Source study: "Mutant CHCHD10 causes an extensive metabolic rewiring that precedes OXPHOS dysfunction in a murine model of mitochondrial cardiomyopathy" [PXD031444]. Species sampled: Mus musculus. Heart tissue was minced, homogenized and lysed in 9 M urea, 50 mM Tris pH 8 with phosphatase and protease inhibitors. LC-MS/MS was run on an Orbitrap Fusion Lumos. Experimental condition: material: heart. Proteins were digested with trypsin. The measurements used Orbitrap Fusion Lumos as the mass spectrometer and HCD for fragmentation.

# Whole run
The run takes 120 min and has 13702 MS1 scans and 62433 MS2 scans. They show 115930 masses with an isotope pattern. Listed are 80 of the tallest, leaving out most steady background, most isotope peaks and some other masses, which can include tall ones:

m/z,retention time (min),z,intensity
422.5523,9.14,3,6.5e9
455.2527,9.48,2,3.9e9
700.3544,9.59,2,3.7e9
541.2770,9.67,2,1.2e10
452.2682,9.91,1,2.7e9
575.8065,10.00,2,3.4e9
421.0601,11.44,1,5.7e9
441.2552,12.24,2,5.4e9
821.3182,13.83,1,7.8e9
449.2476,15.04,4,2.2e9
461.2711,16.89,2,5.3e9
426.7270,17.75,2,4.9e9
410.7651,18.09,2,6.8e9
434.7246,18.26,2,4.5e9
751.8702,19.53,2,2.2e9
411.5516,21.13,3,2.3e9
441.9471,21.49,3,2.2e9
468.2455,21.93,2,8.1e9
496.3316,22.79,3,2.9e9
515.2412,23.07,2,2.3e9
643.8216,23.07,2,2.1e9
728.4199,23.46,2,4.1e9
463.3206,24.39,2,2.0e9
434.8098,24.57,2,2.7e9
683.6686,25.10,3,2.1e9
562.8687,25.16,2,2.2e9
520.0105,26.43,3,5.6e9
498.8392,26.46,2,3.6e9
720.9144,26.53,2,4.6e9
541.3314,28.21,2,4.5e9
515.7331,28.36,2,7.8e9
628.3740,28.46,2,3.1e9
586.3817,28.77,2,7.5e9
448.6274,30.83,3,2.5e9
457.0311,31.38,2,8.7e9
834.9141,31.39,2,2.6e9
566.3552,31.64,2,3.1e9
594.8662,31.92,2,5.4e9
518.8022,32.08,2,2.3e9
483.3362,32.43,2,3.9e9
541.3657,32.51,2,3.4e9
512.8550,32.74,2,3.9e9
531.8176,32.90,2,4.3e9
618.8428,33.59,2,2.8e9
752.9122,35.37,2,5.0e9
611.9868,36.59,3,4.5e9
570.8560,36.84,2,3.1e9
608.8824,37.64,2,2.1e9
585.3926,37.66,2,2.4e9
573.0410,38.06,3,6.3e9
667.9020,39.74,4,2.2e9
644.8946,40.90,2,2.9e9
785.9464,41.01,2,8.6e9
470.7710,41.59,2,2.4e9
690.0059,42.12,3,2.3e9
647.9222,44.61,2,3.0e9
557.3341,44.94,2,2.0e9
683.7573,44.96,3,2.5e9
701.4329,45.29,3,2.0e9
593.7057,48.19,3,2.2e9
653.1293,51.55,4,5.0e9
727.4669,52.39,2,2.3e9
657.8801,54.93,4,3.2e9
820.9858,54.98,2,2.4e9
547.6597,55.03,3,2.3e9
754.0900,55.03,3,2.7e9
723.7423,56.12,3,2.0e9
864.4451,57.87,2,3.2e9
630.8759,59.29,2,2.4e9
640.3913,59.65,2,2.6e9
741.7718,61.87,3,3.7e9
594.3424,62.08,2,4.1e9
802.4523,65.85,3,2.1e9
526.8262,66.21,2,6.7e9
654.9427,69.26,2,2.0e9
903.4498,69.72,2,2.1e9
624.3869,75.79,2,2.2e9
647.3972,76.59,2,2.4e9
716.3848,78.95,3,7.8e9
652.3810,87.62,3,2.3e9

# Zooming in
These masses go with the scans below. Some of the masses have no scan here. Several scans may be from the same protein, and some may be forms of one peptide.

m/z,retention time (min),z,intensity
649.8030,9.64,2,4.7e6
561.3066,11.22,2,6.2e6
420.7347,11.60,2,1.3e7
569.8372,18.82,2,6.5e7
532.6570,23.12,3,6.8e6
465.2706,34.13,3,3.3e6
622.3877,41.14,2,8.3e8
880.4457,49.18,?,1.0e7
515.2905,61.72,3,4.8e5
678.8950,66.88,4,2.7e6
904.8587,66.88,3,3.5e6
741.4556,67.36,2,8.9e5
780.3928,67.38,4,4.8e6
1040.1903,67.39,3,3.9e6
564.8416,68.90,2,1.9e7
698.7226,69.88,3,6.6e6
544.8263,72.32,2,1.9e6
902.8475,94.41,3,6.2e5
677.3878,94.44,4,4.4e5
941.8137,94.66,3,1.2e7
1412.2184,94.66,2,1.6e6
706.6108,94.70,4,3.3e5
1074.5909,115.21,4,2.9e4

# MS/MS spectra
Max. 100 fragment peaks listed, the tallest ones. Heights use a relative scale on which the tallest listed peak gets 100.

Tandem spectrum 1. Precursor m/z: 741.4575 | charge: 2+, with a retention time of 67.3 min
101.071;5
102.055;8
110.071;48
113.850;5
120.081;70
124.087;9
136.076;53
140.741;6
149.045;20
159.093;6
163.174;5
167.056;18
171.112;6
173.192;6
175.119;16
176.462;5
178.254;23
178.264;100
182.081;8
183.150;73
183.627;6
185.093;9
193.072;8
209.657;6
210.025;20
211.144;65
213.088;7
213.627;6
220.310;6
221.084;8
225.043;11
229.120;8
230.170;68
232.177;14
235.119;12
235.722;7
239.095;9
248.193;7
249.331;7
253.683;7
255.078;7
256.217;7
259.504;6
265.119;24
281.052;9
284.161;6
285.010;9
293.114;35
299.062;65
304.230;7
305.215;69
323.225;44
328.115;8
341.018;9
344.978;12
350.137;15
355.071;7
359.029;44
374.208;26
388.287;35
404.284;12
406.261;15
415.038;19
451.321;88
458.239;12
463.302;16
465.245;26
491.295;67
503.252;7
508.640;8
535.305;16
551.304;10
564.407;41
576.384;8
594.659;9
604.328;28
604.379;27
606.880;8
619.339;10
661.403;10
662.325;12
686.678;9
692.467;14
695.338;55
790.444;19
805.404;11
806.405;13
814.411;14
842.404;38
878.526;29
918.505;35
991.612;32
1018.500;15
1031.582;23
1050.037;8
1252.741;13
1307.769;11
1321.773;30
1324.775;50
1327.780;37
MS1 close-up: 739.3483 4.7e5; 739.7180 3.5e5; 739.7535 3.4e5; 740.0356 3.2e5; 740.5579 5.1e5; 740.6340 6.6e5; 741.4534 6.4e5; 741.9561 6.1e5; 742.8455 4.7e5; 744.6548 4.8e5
Suggested sequence: (tmtpro)-WLGEQLK(tmtpro)
Estimated confidence: confident, 99%
From: Pyridoxal-dependent decarboxylase domain-containing protein 1 (Pdxdc1, Q99K01)
Fragment matches: 101.071 = immonium Q | 102.055 = immonium E | 159.093 = immonium W | 305.215 = tag ion | 451.321 = y1 | 463.302 = a1 | 491.295 = b1 | 564.407 = y2 | 576.384 = a2 | 604.379 = b2 | 661.403 = b3 | 692.467 = y3 | 790.444 = b4 | 878.526 = y5 | 918.505 = b5 | 991.612 = y6 | 1031.582 = b6

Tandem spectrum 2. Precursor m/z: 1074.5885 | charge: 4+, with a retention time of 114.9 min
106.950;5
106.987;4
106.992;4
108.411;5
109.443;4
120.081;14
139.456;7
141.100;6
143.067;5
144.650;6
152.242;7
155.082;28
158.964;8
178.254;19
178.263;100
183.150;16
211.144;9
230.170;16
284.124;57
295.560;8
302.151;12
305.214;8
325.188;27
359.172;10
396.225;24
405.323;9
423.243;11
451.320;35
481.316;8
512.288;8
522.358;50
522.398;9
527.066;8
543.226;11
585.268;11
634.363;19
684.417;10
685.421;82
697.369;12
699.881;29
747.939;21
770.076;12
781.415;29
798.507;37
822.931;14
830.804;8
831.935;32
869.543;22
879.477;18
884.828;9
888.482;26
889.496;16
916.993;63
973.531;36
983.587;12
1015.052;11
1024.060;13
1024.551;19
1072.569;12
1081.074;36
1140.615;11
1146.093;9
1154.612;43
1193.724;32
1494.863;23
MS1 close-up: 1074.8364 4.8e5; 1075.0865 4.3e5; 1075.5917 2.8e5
Suggested sequence: (tmtpro)-SQGEK(tmtpro)EMYTLGITNFPIPGEPGFPLNAIYAK(tmtpro)
Estimated confidence: confident, 99%
From: Actin-related protein 2/3 complex subunit 3 (Arpc3, Q9JM76)
Fragment matches: 120.081 = immonium F | 155.082 = int(PG) | 183.150 = int(PI-CO) | 211.144 = int(PI) | 284.124 = int(PGE) | 302.151 = int(PGF) | 305.214 = tag ion | 325.188 = int(PLN) | 359.172 = int(NFP) | 396.225 = int(PLNA) | 451.320 = y1 | 512.288 = int(PGFPL) | 522.358 = y2 | 585.268 = int(PGEPGF) | 634.363 = b6(2+) | 685.421 = y3 | 699.881 = b7(2+) | 747.939 = y11(2+) | 781.415 = b8(2+) | 798.507 = y4 | 822.931 = b9-H2O(2+) | 831.935 = b9(2+) | 869.543 = y5 | 879.477 = b10-H2O(2+) | 888.482 = b10(2+) | 889.496 = y14(2+) | 916.993 = b11(2+) | 973.531 = b12(2+) | 983.587 = y6 | 1015.052 = b13-H2O(2+) | 1024.060 = b13(2+) | 1072.569 = b14-NH3(2+) | 1081.074 = b14(2+) | 1146.093 = b15-NH3(2+) | 1154.612 = b15(2+) | 1193.724 = y8 | 1494.863 = y11

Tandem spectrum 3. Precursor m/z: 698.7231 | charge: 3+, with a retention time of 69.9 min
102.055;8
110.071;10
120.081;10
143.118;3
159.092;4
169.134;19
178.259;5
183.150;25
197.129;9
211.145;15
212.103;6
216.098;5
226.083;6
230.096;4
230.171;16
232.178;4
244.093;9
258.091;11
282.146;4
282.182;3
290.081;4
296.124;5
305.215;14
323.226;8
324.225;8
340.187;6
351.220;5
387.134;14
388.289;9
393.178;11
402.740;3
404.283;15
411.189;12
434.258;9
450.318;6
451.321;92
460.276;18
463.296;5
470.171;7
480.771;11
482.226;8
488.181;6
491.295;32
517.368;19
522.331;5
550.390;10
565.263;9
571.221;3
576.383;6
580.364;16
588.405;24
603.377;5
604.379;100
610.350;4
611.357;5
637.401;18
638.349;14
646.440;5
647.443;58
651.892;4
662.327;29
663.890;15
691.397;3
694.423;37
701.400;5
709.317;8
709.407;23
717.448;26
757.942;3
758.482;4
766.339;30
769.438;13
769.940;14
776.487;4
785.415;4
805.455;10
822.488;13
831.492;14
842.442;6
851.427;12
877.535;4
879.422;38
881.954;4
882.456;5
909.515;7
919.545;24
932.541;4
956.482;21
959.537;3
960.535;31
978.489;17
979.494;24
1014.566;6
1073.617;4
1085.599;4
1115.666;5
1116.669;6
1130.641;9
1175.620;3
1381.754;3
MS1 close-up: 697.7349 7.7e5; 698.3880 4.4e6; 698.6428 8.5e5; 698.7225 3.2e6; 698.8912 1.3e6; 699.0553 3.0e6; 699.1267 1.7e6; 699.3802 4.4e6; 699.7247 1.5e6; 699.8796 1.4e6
Suggested sequence: (tmtpro)-EC(cam)DGIVPVPLEEK(tmtpro) isolated at M+1
Estimated confidence: confident, 99%
From: Small ribosomal subunit protein bS6m (Mrps6, P58064)
Fragment matches: 102.055 = immonium E | 305.215 = tag ion | 340.187 = int(PLE) | 402.740 = y4-H2O(2+) | 434.258 = b1 | 451.321 = y1 | 460.276 = y5(2+) | 580.364 = y2 | 691.397 = y3-H2O | 709.317 = b3 | 709.407 = y3 | 766.339 = b4 | 822.488 = y4 | 851.427 = a5 | 879.422 = b5 | 919.545 = y5 | 978.489 = b6 | 979.494 = b6+i | 1115.666 = y7 | 1116.669 = y7+i

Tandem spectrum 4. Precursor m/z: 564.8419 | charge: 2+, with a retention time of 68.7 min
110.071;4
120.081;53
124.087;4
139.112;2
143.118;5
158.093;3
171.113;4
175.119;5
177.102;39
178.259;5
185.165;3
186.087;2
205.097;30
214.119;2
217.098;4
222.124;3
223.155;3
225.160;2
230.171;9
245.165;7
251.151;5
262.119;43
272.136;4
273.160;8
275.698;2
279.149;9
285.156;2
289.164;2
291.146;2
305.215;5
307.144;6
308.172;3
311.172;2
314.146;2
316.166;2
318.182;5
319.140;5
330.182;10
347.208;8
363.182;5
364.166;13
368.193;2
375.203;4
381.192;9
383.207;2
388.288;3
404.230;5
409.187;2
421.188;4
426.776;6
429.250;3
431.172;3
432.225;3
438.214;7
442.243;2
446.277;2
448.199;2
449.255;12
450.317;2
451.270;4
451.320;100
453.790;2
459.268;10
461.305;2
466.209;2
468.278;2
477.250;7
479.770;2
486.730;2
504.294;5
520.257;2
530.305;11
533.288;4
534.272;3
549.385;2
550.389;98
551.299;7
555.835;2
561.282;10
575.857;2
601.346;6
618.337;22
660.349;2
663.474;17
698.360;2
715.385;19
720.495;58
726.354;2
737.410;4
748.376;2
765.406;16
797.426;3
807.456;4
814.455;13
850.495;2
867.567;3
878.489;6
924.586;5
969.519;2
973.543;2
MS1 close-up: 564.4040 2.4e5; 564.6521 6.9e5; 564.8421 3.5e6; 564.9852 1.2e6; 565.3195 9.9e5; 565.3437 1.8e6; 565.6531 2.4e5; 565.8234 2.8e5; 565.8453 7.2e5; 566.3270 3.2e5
Suggested sequence: GFGFGLVK(tmtpro)
Estimated confidence: confident, 99%
From: Non-selective voltage-gated ion channel VDAC2 (Vdac2, Q60930)
Fragment matches: 120.081 = immonium F | 143.118 = int(GL-CO) | 171.113 = int(GL) | 177.102 = a2 | 205.097 = b2 | 262.119 = b3 | 305.215 = tag ion | 318.182 = int(FGL) | 375.203 = int(GFGL) | 381.192 = a4 | 409.187 = b4 | 438.214 = a5 | 448.199 = b5-H2O | 451.320 = y1 | 466.209 = b5 | 550.389 = y2 | 555.835 = precursor-H2O(2+) | 561.282 = b6-H2O | 660.349 = b7-H2O | 663.474 = y3 | 720.495 = y4 | 867.567 = y5 | 924.586 = y6

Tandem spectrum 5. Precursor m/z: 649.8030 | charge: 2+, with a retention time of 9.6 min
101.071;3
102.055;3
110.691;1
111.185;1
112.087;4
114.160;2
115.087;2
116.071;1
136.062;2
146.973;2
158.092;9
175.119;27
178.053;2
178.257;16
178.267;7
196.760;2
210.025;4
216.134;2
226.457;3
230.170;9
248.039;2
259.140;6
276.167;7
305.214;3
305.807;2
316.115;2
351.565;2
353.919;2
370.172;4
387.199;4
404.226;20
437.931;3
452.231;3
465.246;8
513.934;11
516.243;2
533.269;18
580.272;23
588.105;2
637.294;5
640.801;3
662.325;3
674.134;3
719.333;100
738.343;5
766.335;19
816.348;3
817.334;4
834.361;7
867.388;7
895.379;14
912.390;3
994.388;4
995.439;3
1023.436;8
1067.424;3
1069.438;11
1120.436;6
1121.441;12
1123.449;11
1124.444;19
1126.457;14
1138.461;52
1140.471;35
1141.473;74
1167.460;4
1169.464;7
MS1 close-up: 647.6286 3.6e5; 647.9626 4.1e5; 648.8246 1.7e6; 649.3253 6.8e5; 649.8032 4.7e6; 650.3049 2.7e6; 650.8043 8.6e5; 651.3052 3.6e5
Suggested sequence: (tmtpro)-C(cam)DGEEQTR
Estimated confidence: confident, 99%
From: NIF3-like protein 1 (Nif3l1, Q9EQ80)
Fragment matches: 101.071 = immonium Q | 102.055 = immonium E | 112.087 = immonium R-NH3 | 158.092 = y1-NH3 | 175.119 = y1 | 259.140 = y2-NH3 | 276.167 = y2 | 305.214 = tag ion | 316.115 = int(GEE) | 387.199 = y3-NH3 | 404.226 = y3 | 465.246 = b1 | 516.243 = y4-NH3 | 533.269 = y4 | 580.272 = b2 | 637.294 = b3 | 640.801 = precursor-H2O(2+) | 719.333 = y6 | 738.343 = a4 | 766.335 = b4 | 816.348 = y7-H2O | 817.334 = y7-NH3 | 834.361 = y7 | 867.388 = a5 | 895.379 = b5 | 995.439 = a6 | 1023.436 = b6

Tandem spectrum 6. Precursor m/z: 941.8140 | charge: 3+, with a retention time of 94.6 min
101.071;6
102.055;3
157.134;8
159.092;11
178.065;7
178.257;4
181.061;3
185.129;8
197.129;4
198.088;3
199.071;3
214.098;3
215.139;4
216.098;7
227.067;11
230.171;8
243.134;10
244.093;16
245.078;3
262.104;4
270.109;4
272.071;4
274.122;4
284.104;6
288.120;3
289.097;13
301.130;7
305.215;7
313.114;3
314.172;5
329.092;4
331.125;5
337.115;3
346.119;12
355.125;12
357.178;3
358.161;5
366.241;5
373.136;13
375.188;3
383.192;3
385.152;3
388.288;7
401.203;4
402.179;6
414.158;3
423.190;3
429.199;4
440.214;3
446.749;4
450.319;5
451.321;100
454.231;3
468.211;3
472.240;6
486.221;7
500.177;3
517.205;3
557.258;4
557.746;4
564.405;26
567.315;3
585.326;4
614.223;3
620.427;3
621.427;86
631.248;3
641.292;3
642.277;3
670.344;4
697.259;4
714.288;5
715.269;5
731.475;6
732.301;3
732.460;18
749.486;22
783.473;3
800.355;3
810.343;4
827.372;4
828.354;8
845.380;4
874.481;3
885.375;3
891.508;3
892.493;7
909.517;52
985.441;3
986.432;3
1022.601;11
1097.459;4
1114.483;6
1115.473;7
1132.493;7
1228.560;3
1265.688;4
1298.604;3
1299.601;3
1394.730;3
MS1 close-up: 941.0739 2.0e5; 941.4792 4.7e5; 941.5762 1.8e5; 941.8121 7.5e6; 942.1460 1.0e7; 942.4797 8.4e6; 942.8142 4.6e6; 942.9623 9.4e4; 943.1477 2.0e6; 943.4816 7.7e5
Suggested sequence: WNTDNTLGTEIAIEDQIC(cam)QGLK(tmtpro)
Estimated confidence: confident, 99%
From: Non-selective voltage-gated ion channel VDAC2 (Vdac2, Q60930)
Fragment matches: 101.071 = immonium Q | 102.055 = immonium E | 157.134 = int(IA-CO) | 159.092 = immonium W | 185.129 = int(IA) | 197.129 = int(TL-H2O) | 198.088 = int(NT-H2O) | 215.139 = int(TL) | 216.098 = int(NT) | 227.067 = int(ED-H2O) | 243.134 = int(EI) | 244.093 = int(DQ) | 245.078 = int(ED) | 270.109 = int(GTE-H2O) | 274.122 = int(IC(cam)) | 284.104 = b2-NH3 | 288.120 = int(GTE) | 289.097 = int(C(cam)Q) | 301.130 = b2 | 305.215 = tag ion | 313.114 = int(NTD-H2O) | 314.172 = int(EIA) | 331.125 = int(NTD) | 346.119 = int(C(cam)QG) | 355.125 = int(EDQ-H2O) | 357.178 = int(DQI) | 358.161 = int(IED) | 373.136 = int(EDQ) | 385.152 = b3-NH3 | 401.203 = int(LGTE) | 402.179 = b3 | 429.199 = int(AIED) | 446.749 = y5-NH3(2+) | 451.321 = y1 | 486.221 = int(IEDQ) | 500.177 = b4-NH3 | 517.205 = b4 | 564.405 = y2 | 567.315 = y7-NH3(2+) | 614.223 = b5-NH3 | 621.427 = y3 | 631.248 = b5 | 714.288 = b6-H2O | 715.269 = b6-NH3 | 731.475 = y4-H2O | 732.301 = b6 | 732.460 = y4-NH3 | 749.486 = y4 | 827.372 = b7-H2O | 828.354 = b7-NH3 | 845.380 = b7 | 885.375 = b8-NH3 | 892.493 = y5-NH3 | 909.517 = y5 | 985.441 = b9-H2O | 986.432 = b9-NH3 | 1022.601 = y6 | 1114.483 = b10-H2O | 1115.473 = b10-NH3 | 1132.493 = b10 | 1228.560 = b11-NH3 | 1265.688 = y8 | 1298.604 = b12-H2O | 1299.601 = b12-H2O+i | 1394.730 = y9

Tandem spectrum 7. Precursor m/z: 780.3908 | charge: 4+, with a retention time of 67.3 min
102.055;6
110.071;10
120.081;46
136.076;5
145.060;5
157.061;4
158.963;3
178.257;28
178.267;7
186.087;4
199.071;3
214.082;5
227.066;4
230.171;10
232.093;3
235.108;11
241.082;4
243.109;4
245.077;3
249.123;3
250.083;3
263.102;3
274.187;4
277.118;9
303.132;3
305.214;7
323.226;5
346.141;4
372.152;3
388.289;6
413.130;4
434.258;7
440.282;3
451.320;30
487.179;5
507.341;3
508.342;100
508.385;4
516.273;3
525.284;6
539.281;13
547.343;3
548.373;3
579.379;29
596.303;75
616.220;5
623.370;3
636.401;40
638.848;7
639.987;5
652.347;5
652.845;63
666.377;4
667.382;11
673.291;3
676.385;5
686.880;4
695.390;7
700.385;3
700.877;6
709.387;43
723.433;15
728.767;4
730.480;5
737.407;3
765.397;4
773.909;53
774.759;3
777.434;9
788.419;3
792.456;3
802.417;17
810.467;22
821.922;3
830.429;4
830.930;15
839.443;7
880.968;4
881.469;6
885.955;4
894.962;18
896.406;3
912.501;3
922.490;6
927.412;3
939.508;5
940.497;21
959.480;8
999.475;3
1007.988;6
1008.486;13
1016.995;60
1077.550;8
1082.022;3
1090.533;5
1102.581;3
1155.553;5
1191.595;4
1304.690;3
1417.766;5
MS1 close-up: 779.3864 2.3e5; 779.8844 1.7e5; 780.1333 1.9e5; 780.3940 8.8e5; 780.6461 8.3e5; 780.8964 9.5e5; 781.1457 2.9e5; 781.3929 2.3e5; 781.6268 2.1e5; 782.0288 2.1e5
Suggested sequence: (tmtpro)-EIETYHNLLEGGQEDFESSGAGK(tmtpro)
Estimated confidence: confident, 99%
From: Keratin, type I cytoskeletal 9 (KRT9, P35527, Homo sapiens) (or a close relative), a common contaminant
Fragment matches: 102.055 = immonium E | 110.071 = immonium H | 120.081 = immonium F | 136.076 = immonium Y | 145.060 = int(SG) | 186.087 = int(GQ) | 214.082 = int(SSG-H2O) | 227.066 = int(ED-H2O) | 232.093 = int(SSG) | 235.108 = int(DF-CO) | 243.109 = int(GGQ) | 245.077 = int(ED) | 249.123 = int(FE-CO) | 263.102 = int(DF) | 277.118 = int(FE) | 303.132 = int(SSGA) | 305.214 = tag ion | 372.152 = int(EGGQ) | 434.258 = b1 | 451.320 = y1 | 508.342 = y2 | 539.281 = b6(2+) | 547.343 = b2 | 579.379 = y3 | 596.303 = b7(2+) | 636.401 = y4 | 652.845 = b8(2+) | 676.385 = b3 | 700.385 = b9-H2O(2+) | 700.877 = b9-NH3(2+) | 709.387 = b9(2+) | 723.433 = y5 | 765.397 = b10-NH3(2+) | 773.909 = b10(2+) | 777.434 = b4 | 792.456 = y6-H2O | 802.417 = b11(2+) | 810.467 = y6 | 821.922 = b12-H2O(2+) | 830.930 = b12(2+) | 885.955 = b13-H2O(2+) | 894.962 = b13(2+) | 912.501 = a5 | 922.490 = b5-H2O | 939.508 = y7 | 940.497 = b5 | 959.480 = b14(2+) | 1007.988 = b15-H2O(2+) | 1008.486 = b15-NH3(2+) | 1016.995 = b15(2+) | 1077.550 = b6 | 1082.022 = b16-NH3(2+) | 1090.533 = b16(2+) | 1191.595 = b7 | 1304.690 = b8 | 1417.766 = b9

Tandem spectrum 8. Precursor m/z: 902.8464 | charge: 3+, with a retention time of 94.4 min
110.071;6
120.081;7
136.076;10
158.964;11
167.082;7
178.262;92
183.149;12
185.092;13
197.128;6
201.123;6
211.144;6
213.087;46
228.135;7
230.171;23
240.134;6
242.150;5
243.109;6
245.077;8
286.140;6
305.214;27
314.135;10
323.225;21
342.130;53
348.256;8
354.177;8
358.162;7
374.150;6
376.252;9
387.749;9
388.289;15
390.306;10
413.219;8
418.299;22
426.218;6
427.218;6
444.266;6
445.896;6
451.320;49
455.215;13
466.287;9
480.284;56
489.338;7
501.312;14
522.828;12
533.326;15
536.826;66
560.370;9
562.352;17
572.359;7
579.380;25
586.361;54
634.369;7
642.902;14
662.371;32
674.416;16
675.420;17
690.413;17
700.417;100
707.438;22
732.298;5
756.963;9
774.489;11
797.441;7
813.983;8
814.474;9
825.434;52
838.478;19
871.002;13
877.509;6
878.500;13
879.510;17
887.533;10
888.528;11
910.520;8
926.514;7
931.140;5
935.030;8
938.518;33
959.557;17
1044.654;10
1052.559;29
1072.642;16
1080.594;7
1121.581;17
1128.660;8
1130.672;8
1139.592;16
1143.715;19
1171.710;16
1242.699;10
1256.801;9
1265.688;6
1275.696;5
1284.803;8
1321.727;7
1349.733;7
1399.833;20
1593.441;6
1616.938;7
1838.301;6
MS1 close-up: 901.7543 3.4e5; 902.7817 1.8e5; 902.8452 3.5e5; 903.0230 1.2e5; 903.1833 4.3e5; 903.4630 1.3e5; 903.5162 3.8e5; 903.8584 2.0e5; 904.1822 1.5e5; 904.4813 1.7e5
Suggested sequence: (tmtpro)-RGELAQLVIDLNNQMQQK(tmtpro)
Estimated confidence: confident, 99%
From: Autophagy-related protein 16-1 (Atg16l1, Q8C0J2)
Fragment matches: 305.214 = tag ion | 374.150 = int(NQM) | 451.320 = y1 | 480.284 = b6(2+) | 501.312 = b2-NH3 | 536.826 = b7(2+) | 562.352 = y2-NH3 | 579.380 = y2 | 586.361 = b8(2+) | 642.902 = b9(2+) | 690.413 = y3-NH3 | 700.417 = b10(2+) | 707.438 = y3 | 756.963 = b11(2+) | 813.983 = b12(2+) | 814.474 = b5-NH3 | 838.478 = y4 | 871.002 = b13(2+) | 926.514 = b14-NH3(2+) | 935.030 = b14(2+) | 938.518 = y13(2+) | 959.557 = b6 | 1044.654 = a7 | 1072.642 = b7 | 1143.715 = a8 | 1171.710 = b8 | 1256.801 = a9 | 1284.803 = b9 | 1399.833 = b10

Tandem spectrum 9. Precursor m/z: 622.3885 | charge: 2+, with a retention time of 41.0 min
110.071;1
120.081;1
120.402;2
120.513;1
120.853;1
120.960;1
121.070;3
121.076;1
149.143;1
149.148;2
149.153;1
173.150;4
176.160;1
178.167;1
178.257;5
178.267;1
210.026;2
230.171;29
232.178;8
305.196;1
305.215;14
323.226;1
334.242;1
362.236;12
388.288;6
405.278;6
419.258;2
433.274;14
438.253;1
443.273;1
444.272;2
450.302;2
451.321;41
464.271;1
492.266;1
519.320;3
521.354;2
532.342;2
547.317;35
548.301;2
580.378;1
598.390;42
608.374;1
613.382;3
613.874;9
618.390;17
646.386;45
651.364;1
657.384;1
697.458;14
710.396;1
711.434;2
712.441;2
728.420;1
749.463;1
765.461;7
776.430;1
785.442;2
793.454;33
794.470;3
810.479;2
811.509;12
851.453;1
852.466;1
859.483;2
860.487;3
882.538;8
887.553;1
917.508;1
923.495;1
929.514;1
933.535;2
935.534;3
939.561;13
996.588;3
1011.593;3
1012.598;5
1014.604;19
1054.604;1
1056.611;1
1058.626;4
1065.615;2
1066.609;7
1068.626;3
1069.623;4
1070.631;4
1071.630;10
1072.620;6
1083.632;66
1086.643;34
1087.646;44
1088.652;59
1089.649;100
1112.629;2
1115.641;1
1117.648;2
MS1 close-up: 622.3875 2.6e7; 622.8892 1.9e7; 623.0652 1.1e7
Suggested sequence: (tmtpro)-GLGGGFK(tmtpro)
Estimated confidence: unlikely, 35%
Alternative assignments: (tmtpro)-LGGGGFK(tmtpro) (unlikely, 30%); none of these (unlikely, 35%)
Fragment matches (best match): 120.081 = immonium F | 305.215 = tag ion | 334.242 = a1 | 362.236 = b1 | 451.321 = y1 | 532.342 = b3 | 580.378 = y2-H2O | 598.390 = y2 | 613.382 = precursor-H2O(2+) | 613.874 = precursor-NH3(2+) | 618.390 = a5 | 646.386 = b5 | 765.461 = a6 | 793.454 = b6 | 882.538 = y6

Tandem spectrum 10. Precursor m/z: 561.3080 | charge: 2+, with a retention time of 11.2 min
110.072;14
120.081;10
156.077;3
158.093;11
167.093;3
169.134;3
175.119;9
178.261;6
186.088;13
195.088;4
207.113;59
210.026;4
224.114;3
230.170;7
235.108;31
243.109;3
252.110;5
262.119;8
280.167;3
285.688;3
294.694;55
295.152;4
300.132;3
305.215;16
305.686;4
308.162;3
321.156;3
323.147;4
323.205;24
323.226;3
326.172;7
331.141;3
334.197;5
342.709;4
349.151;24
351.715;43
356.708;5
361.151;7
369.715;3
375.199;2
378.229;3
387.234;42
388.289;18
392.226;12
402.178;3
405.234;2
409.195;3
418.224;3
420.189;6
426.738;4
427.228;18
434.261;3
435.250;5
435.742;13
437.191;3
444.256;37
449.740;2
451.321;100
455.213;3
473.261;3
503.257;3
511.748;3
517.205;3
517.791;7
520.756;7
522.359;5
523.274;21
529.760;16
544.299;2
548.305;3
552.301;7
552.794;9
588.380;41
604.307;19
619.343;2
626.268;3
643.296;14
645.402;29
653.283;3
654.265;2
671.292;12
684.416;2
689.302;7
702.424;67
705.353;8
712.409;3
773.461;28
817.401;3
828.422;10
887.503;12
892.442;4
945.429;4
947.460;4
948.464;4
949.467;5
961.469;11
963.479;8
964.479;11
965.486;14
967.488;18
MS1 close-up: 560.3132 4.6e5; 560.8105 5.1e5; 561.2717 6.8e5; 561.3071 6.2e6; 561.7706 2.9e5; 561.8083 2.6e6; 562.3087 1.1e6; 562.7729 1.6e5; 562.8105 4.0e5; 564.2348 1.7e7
Suggested sequence: SFNAGGHK(tmtpro)
Estimated confidence: confident, 99%
From: Non-selective voltage-gated ion channel VDAC2 (Vdac2, Q60930)
Fragment matches: 110.072 = immonium H | 120.081 = immonium F | 158.093 = int(NA-CO) | 167.093 = int(GH-CO) | 186.088 = int(NA) | 195.088 = int(GH) | 207.113 = a2 | 235.108 = b2 | 243.109 = int(NAG) | 252.110 = int(GGH) | 262.119 = int(FN) | 300.132 = int(NAGG) | 305.215 = tag ion | 321.156 = a3 | 323.147 = int(AGGH) | 331.141 = b3-H2O | 349.151 = b3 | 351.715 = y4(2+) | 387.234 = y5(2+) | 402.178 = b4-H2O | 420.189 = b4 | 435.742 = y6-NH3(2+) | 444.256 = y6(2+) | 451.321 = y1 | 517.205 = b6-NH3 | 517.791 = y7(2+) | 552.301 = precursor-H2O(2+) | 552.794 = precursor-NH3(2+) | 588.380 = y2 | 643.296 = a7 | 645.402 = y3 | 653.283 = b7-H2O | 654.265 = b7-NH3 | 671.292 = b7 | 684.416 = y4-H2O | 702.424 = y4 | 773.461 = y5 | 887.503 = y6

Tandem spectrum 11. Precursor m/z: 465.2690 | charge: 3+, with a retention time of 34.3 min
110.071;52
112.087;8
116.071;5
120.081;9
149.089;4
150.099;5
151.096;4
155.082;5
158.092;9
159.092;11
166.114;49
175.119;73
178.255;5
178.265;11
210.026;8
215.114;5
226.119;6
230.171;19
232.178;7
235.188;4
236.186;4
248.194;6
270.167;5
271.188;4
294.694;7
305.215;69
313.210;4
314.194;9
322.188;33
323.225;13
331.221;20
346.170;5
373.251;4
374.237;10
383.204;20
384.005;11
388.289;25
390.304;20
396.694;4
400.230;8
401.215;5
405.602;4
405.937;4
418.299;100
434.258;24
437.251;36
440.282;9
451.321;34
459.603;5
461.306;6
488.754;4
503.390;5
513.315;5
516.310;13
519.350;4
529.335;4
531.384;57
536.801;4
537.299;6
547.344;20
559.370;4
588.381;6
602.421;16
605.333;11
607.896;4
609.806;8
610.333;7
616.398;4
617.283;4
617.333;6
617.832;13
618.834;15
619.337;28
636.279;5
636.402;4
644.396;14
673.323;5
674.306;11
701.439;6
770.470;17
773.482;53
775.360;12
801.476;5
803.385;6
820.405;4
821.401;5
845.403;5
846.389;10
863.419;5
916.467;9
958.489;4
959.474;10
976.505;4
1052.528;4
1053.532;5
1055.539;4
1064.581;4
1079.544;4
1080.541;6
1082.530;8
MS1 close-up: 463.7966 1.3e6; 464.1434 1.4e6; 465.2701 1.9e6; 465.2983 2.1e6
Suggested sequence: (tmtpro)-LLATGGMDRR
Estimated confidence: confident, 99%
From: Autophagy-related protein 16-1 (Atg16l1, Q8C0J2)
Fragment matches: 112.087 = immonium R-NH3 | 158.092 = y1-NH3 | 166.114 = y2(2+) | 175.119 = y1 | 215.114 = y3-NH3(2+) | 305.215 = tag ion | 313.210 = y2-H2O | 314.194 = y2-NH3 | 331.221 = y2 | 346.170 = y6(2+) | 390.304 = a1 | 396.694 = y7(2+) | 418.299 = b1 | 488.754 = y9(2+) | 503.390 = a2 | 531.384 = b2 | 602.421 = b3 | 617.283 = y5-NH3 | 673.323 = y6-H2O | 674.306 = y6-NH3 | 775.360 = y7-NH3 | 845.403 = y8-H2O | 846.389 = y8-NH3 | 863.419 = y8 | 958.489 = y9-H2O | 959.474 = y9-NH3 | 976.505 = y9

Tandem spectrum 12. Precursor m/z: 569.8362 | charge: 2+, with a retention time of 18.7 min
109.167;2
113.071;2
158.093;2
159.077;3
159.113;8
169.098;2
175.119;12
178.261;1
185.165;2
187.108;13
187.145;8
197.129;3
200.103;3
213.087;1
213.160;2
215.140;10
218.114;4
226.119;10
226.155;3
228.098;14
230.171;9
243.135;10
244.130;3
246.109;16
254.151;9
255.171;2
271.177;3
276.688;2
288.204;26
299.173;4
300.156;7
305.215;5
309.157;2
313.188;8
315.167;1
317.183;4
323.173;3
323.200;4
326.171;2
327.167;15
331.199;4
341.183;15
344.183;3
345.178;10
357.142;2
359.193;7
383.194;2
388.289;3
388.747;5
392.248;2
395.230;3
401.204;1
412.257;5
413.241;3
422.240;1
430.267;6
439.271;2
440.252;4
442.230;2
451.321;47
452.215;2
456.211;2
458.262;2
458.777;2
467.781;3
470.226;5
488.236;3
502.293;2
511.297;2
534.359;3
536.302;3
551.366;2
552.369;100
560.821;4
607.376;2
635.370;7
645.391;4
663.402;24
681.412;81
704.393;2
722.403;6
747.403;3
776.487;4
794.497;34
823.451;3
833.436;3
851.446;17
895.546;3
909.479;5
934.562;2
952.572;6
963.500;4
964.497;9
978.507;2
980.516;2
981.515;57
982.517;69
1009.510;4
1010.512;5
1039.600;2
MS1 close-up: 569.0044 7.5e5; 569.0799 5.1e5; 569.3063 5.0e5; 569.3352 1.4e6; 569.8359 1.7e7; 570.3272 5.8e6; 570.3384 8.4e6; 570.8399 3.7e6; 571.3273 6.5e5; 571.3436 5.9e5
Suggested sequence: VSGTLETK(tmtpro)
Estimated confidence: confident, 99%
From: Non-selective voltage-gated ion channel VDAC2 (Vdac2, Q60930)
Fragment matches: 159.077 = int(GT) | 159.113 = a2 | 169.098 = b2-H2O | 187.108 = b2 | 187.145 = int(TL-CO) | 197.129 = int(TL-H2O) | 215.140 = int(TL) | 226.119 = b3-H2O | 228.098 = int(SGT-H2O) | 243.135 = int(LE) | 244.130 = b3 | 246.109 = int(SGT) | 305.215 = tag ion | 317.183 = a4 | 326.171 = int(TLE-H2O) | 327.167 = b4-H2O | 344.183 = int(TLE) | 345.178 = b4 | 359.193 = int(SGTL) | 388.747 = y4-H2O(2+) | 401.204 = int(GTLE) | 430.267 = a5 | 439.271 = y5-H2O(2+) | 440.252 = b5-H2O | 451.321 = y1 | 458.262 = b5 | 467.781 = y6-H2O(2+) | 511.297 = y7-H2O(2+) | 534.359 = y2-H2O | 552.369 = y2 | 663.402 = y3-H2O | 681.412 = y3 | 776.487 = y4-H2O | 794.497 = y4 | 895.546 = y5 | 934.562 = y6-H2O | 952.572 = y6 | 1039.600 = y7

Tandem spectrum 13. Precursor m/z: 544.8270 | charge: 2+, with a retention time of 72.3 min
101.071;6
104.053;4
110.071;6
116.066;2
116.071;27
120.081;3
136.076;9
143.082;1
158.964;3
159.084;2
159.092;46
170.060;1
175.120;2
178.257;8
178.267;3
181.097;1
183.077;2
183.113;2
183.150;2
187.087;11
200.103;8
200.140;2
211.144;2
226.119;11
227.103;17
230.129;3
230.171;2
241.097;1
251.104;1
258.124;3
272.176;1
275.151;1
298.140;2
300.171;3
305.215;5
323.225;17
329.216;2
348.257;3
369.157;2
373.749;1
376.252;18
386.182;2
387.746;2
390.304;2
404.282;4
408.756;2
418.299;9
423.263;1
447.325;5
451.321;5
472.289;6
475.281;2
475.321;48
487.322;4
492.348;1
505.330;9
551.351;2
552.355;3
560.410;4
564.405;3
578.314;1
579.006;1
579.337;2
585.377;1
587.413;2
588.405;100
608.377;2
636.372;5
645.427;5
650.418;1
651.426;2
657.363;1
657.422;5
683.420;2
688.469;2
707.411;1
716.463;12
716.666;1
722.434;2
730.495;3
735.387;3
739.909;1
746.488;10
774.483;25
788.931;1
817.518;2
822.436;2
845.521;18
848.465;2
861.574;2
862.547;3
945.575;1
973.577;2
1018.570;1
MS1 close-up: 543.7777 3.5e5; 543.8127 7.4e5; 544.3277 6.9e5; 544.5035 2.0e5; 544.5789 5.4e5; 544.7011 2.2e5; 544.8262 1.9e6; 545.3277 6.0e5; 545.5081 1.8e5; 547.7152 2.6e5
Suggested sequence: (tmtpro)-AVLWAQP
Estimated confidence: confident, 98%
From: Autophagy-related protein 16-1 (Atg16l1, Q8C0J2)
Fragment matches: 101.071 = immonium Q | 116.071 = y1 | 159.092 = immonium W | 200.103 = int(AQ) | 226.119 = y2-H2O | 227.103 = y2-NH3 | 230.129 = int(WA-CO) | 258.124 = int(WA) | 272.176 = int(LW-CO) | 298.140 = y3-NH3 | 300.171 = int(LW) | 305.215 = tag ion | 348.257 = a1 | 376.252 = b1 | 386.182 = int(WAQ) | 447.325 = a2 | 475.321 = b2 | 560.410 = a3 | 588.405 = b3 | 746.488 = a4 | 774.483 = b4 | 845.521 = b5 | 973.577 = b6

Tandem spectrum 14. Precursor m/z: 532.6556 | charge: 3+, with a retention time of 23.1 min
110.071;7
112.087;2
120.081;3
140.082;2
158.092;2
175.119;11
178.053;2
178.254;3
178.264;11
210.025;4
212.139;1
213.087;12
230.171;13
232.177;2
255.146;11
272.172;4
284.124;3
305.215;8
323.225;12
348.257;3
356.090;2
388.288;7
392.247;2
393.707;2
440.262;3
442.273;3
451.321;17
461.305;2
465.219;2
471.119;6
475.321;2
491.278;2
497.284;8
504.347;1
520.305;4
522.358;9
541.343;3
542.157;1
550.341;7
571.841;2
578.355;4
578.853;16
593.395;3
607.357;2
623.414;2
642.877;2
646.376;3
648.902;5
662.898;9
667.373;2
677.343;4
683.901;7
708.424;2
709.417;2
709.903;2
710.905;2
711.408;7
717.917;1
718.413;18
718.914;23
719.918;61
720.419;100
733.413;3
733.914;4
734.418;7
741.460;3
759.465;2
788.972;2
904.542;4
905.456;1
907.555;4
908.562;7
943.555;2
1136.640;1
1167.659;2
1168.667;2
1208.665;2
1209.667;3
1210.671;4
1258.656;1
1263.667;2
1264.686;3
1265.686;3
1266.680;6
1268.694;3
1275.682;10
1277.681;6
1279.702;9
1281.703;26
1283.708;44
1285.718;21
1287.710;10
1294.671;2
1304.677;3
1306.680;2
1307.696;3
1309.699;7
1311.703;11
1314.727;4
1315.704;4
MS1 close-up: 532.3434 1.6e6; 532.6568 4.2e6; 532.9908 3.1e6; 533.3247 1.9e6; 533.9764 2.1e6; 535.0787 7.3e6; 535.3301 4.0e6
Suggested sequence: (tmtpro)-SQFK(tmtpro)GPAPR
Estimated confidence: probable, 90%
From: Actin-related protein 2/3 complex subunit 3 (Arpc3, Q9JM76)
Fragment matches: 112.087 = immonium R-NH3 | 120.081 = immonium F | 158.092 = y1-NH3 | 175.119 = y1 | 255.146 = y2-NH3 | 272.172 = y2 | 305.215 = tag ion | 392.247 = b1 | 440.262 = y4 | 497.284 = y5 | 520.305 = b2 | 550.341 = b4(2+) | 578.853 = b5(2+) | 662.898 = b7(2+) | 667.373 = b3

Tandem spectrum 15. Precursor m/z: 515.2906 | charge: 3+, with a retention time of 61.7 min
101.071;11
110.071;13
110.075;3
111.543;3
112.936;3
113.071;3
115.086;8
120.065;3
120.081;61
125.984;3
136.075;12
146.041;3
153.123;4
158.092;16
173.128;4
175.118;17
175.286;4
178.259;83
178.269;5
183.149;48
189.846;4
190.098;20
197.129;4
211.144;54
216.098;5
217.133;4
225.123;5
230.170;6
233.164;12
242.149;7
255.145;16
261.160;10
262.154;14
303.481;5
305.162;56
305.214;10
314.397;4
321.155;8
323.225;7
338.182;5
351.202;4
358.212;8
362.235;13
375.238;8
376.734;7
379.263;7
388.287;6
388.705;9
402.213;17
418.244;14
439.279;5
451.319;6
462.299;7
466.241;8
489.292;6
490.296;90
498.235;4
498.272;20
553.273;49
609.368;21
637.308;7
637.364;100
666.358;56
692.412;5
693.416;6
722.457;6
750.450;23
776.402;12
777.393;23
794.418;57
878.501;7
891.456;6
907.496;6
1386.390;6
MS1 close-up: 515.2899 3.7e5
Suggested sequence: (tmtpro)-GQFLQLSQYR
Estimated confidence: confident, 99%
From: GDH/6PGL endoplasmic bifunctional protein (H6pd, Q8CFX1)
Fragment matches: 101.071 = immonium Q | 120.081 = immonium F | 136.075 = immonium Y | 158.092 = y1-NH3 | 175.118 = y1 | 216.098 = int(SQ) | 233.164 = int(FL-CO) | 242.149 = int(LQ) | 261.160 = int(FL) | 305.214 = tag ion | 321.155 = y2-NH3 | 338.182 = y2 | 362.235 = b1 | 388.705 = y6-H2O(2+) | 462.299 = a2 | 466.241 = y3 | 490.296 = b2 | 553.273 = y4 | 609.368 = a3 | 637.364 = b3 | 666.358 = y5 | 722.457 = a4 | 750.450 = b4 | 776.402 = y6-H2O | 777.393 = y6-NH3 | 794.418 = y6 | 878.501 = b5 | 907.496 = y7

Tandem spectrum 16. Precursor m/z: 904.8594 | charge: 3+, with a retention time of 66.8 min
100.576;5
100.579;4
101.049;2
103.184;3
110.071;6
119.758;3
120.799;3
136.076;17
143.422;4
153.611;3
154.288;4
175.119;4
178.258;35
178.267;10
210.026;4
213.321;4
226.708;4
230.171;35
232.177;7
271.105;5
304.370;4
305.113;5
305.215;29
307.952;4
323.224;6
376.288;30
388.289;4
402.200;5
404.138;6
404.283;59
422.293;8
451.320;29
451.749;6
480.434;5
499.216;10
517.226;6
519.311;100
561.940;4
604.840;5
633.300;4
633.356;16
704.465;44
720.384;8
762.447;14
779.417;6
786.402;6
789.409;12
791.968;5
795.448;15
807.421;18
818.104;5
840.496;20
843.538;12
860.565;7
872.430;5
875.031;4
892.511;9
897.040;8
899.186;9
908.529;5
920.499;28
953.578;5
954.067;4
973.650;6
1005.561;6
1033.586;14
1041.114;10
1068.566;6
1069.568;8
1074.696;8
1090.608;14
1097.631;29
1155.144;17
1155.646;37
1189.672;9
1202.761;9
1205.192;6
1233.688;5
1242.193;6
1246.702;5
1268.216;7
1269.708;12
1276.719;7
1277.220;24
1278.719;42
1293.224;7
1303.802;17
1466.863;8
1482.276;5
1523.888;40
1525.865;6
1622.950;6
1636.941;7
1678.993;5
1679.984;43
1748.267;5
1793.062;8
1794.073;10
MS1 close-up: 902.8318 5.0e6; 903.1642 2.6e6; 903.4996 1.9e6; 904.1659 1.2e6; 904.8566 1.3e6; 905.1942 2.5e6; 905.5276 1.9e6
Suggested sequence: (tmtpro)-VN(deam)NSSLIGVGYTQTLRPGVK(tmtpro)
Estimated confidence: confident, 99%
From: Non-selective voltage-gated ion channel VDAC2 (Vdac2, Q60930)
Fragment matches: 136.076 = immonium Y | 305.215 = tag ion | 376.288 = a1 | 402.200 = int(NSSL) | 404.138 = int(N(deam)NSS) | 404.283 = b1 | 451.320 = y1 | 519.311 = b2 | 633.356 = b3 | 704.465 = y4 | 720.384 = b4 | 762.447 = y11(2+) | 779.417 = a5 | 789.409 = b5-H2O | 807.421 = b5 | 840.496 = y13(2+) | 843.538 = y5-NH3 | 860.565 = y5 | 892.511 = a6 | 897.040 = y14(2+) | 899.186 = precursor-NH3(3+) | 920.499 = b6 | 953.578 = y15(2+) | 973.650 = y6 | 1033.586 = b7 | 1074.696 = y7 | 1090.608 = b8 | 1097.631 = y18(2+) | 1155.144 = y19(2+) | 1155.646 = y19(2+)+i | 1189.672 = b9 | 1202.761 = y8 | 1246.702 = b10 | 1303.802 = y9 | 1466.863 = y10 | 1523.888 = y11 | 1622.950 = y12 | 1679.984 = y13 | 1793.062 = y14 | 1794.073 = y14+i

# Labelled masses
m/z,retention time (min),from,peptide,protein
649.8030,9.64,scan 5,(tmtpro)-C(cam)DGEEQTR,Nif3l1
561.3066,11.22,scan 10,SFNAGGHK(tmtpro),Vdac2
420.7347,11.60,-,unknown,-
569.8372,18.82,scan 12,VSGTLETK(tmtpro),Vdac2
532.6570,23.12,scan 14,(tmtpro)-SQFK(tmtpro)GPAPR,Arpc3
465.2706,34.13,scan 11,(tmtpro)-LLATGGMDRR,Atg16l1
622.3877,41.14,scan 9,(tmtpro)-GLGGGFK(tmtpro) (only a guess),-
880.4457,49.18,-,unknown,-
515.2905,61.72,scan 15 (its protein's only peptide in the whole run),(tmtpro)-GQFLQLSQYR,H6pd (rests on one peptide)
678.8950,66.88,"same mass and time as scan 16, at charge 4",(tmtpro)-VN(deam)NSSLIGVGYTQTLRPGVK(tmtpro),Vdac2
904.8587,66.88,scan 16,(tmtpro)-VN(deam)NSSLIGVGYTQTLRPGVK(tmtpro),Vdac2
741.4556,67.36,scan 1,(tmtpro)-WLGEQLK(tmtpro),Pdxdc1
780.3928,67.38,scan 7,(tmtpro)-EIETYHNLLEGGQEDFESSGAGK(tmtpro),"KRT9 of Homo sapiens (or a close relative), a contaminant"
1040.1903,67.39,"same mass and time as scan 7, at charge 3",(tmtpro)-EIETYHNLLEGGQEDFESSGAGK(tmtpro),"KRT9 of Homo sapiens (or a close relative), a contaminant"
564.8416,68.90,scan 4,GFGFGLVK(tmtpro),Vdac2
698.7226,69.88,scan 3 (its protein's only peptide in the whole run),(tmtpro)-EC(cam)DGIVPVPLEEK(tmtpro) isolated at M+1,Mrps6 (rests on one peptide)
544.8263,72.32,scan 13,(tmtpro)-AVLWAQP,Atg16l1
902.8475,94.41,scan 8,(tmtpro)-RGELAQLVIDLNNQMQQK(tmtpro),Atg16l1
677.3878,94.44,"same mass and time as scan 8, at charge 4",(tmtpro)-RGELAQLVIDLNNQMQQK(tmtpro),Atg16l1
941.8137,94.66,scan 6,WNTDNTLGTEIAIEDQIC(cam)QGLK(tmtpro),Vdac2
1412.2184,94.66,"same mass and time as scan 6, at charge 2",WNTDNTLGTEIAIEDQIC(cam)QGLK(tmtpro),Vdac2
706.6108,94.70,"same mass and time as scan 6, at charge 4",WNTDNTLGTEIAIEDQIC(cam)QGLK(tmtpro),Vdac2
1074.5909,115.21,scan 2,(tmtpro)-SQGEK(tmtpro)EMYTLGITNFPIPGEPGFPLNAIYAK(tmtpro),Arpc3

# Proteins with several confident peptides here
- Scans 2 and 14: 2 peptides of Actin-related protein 2/3 complex subunit 3 (Arpc3, Q9JM76). These scans cover residues 26-34 and 89-119 of its 178 residues.
- Scans 4, 6, 10, 12 and 16: 5 peptides of Non-selective voltage-gated ion channel VDAC2 (Vdac2, Q60930). These scans cover residues 33-40, 66-73, 87-108, 249-268 and 279-286 of its 295 residues.
- Scans 8, 11 and 13: 3 peptides of Autophagy-related protein 16-1 (Atg16l1, Q8C0J2). These scans cover residues 103-120, 336-345 and 601-607 of its 607 residues.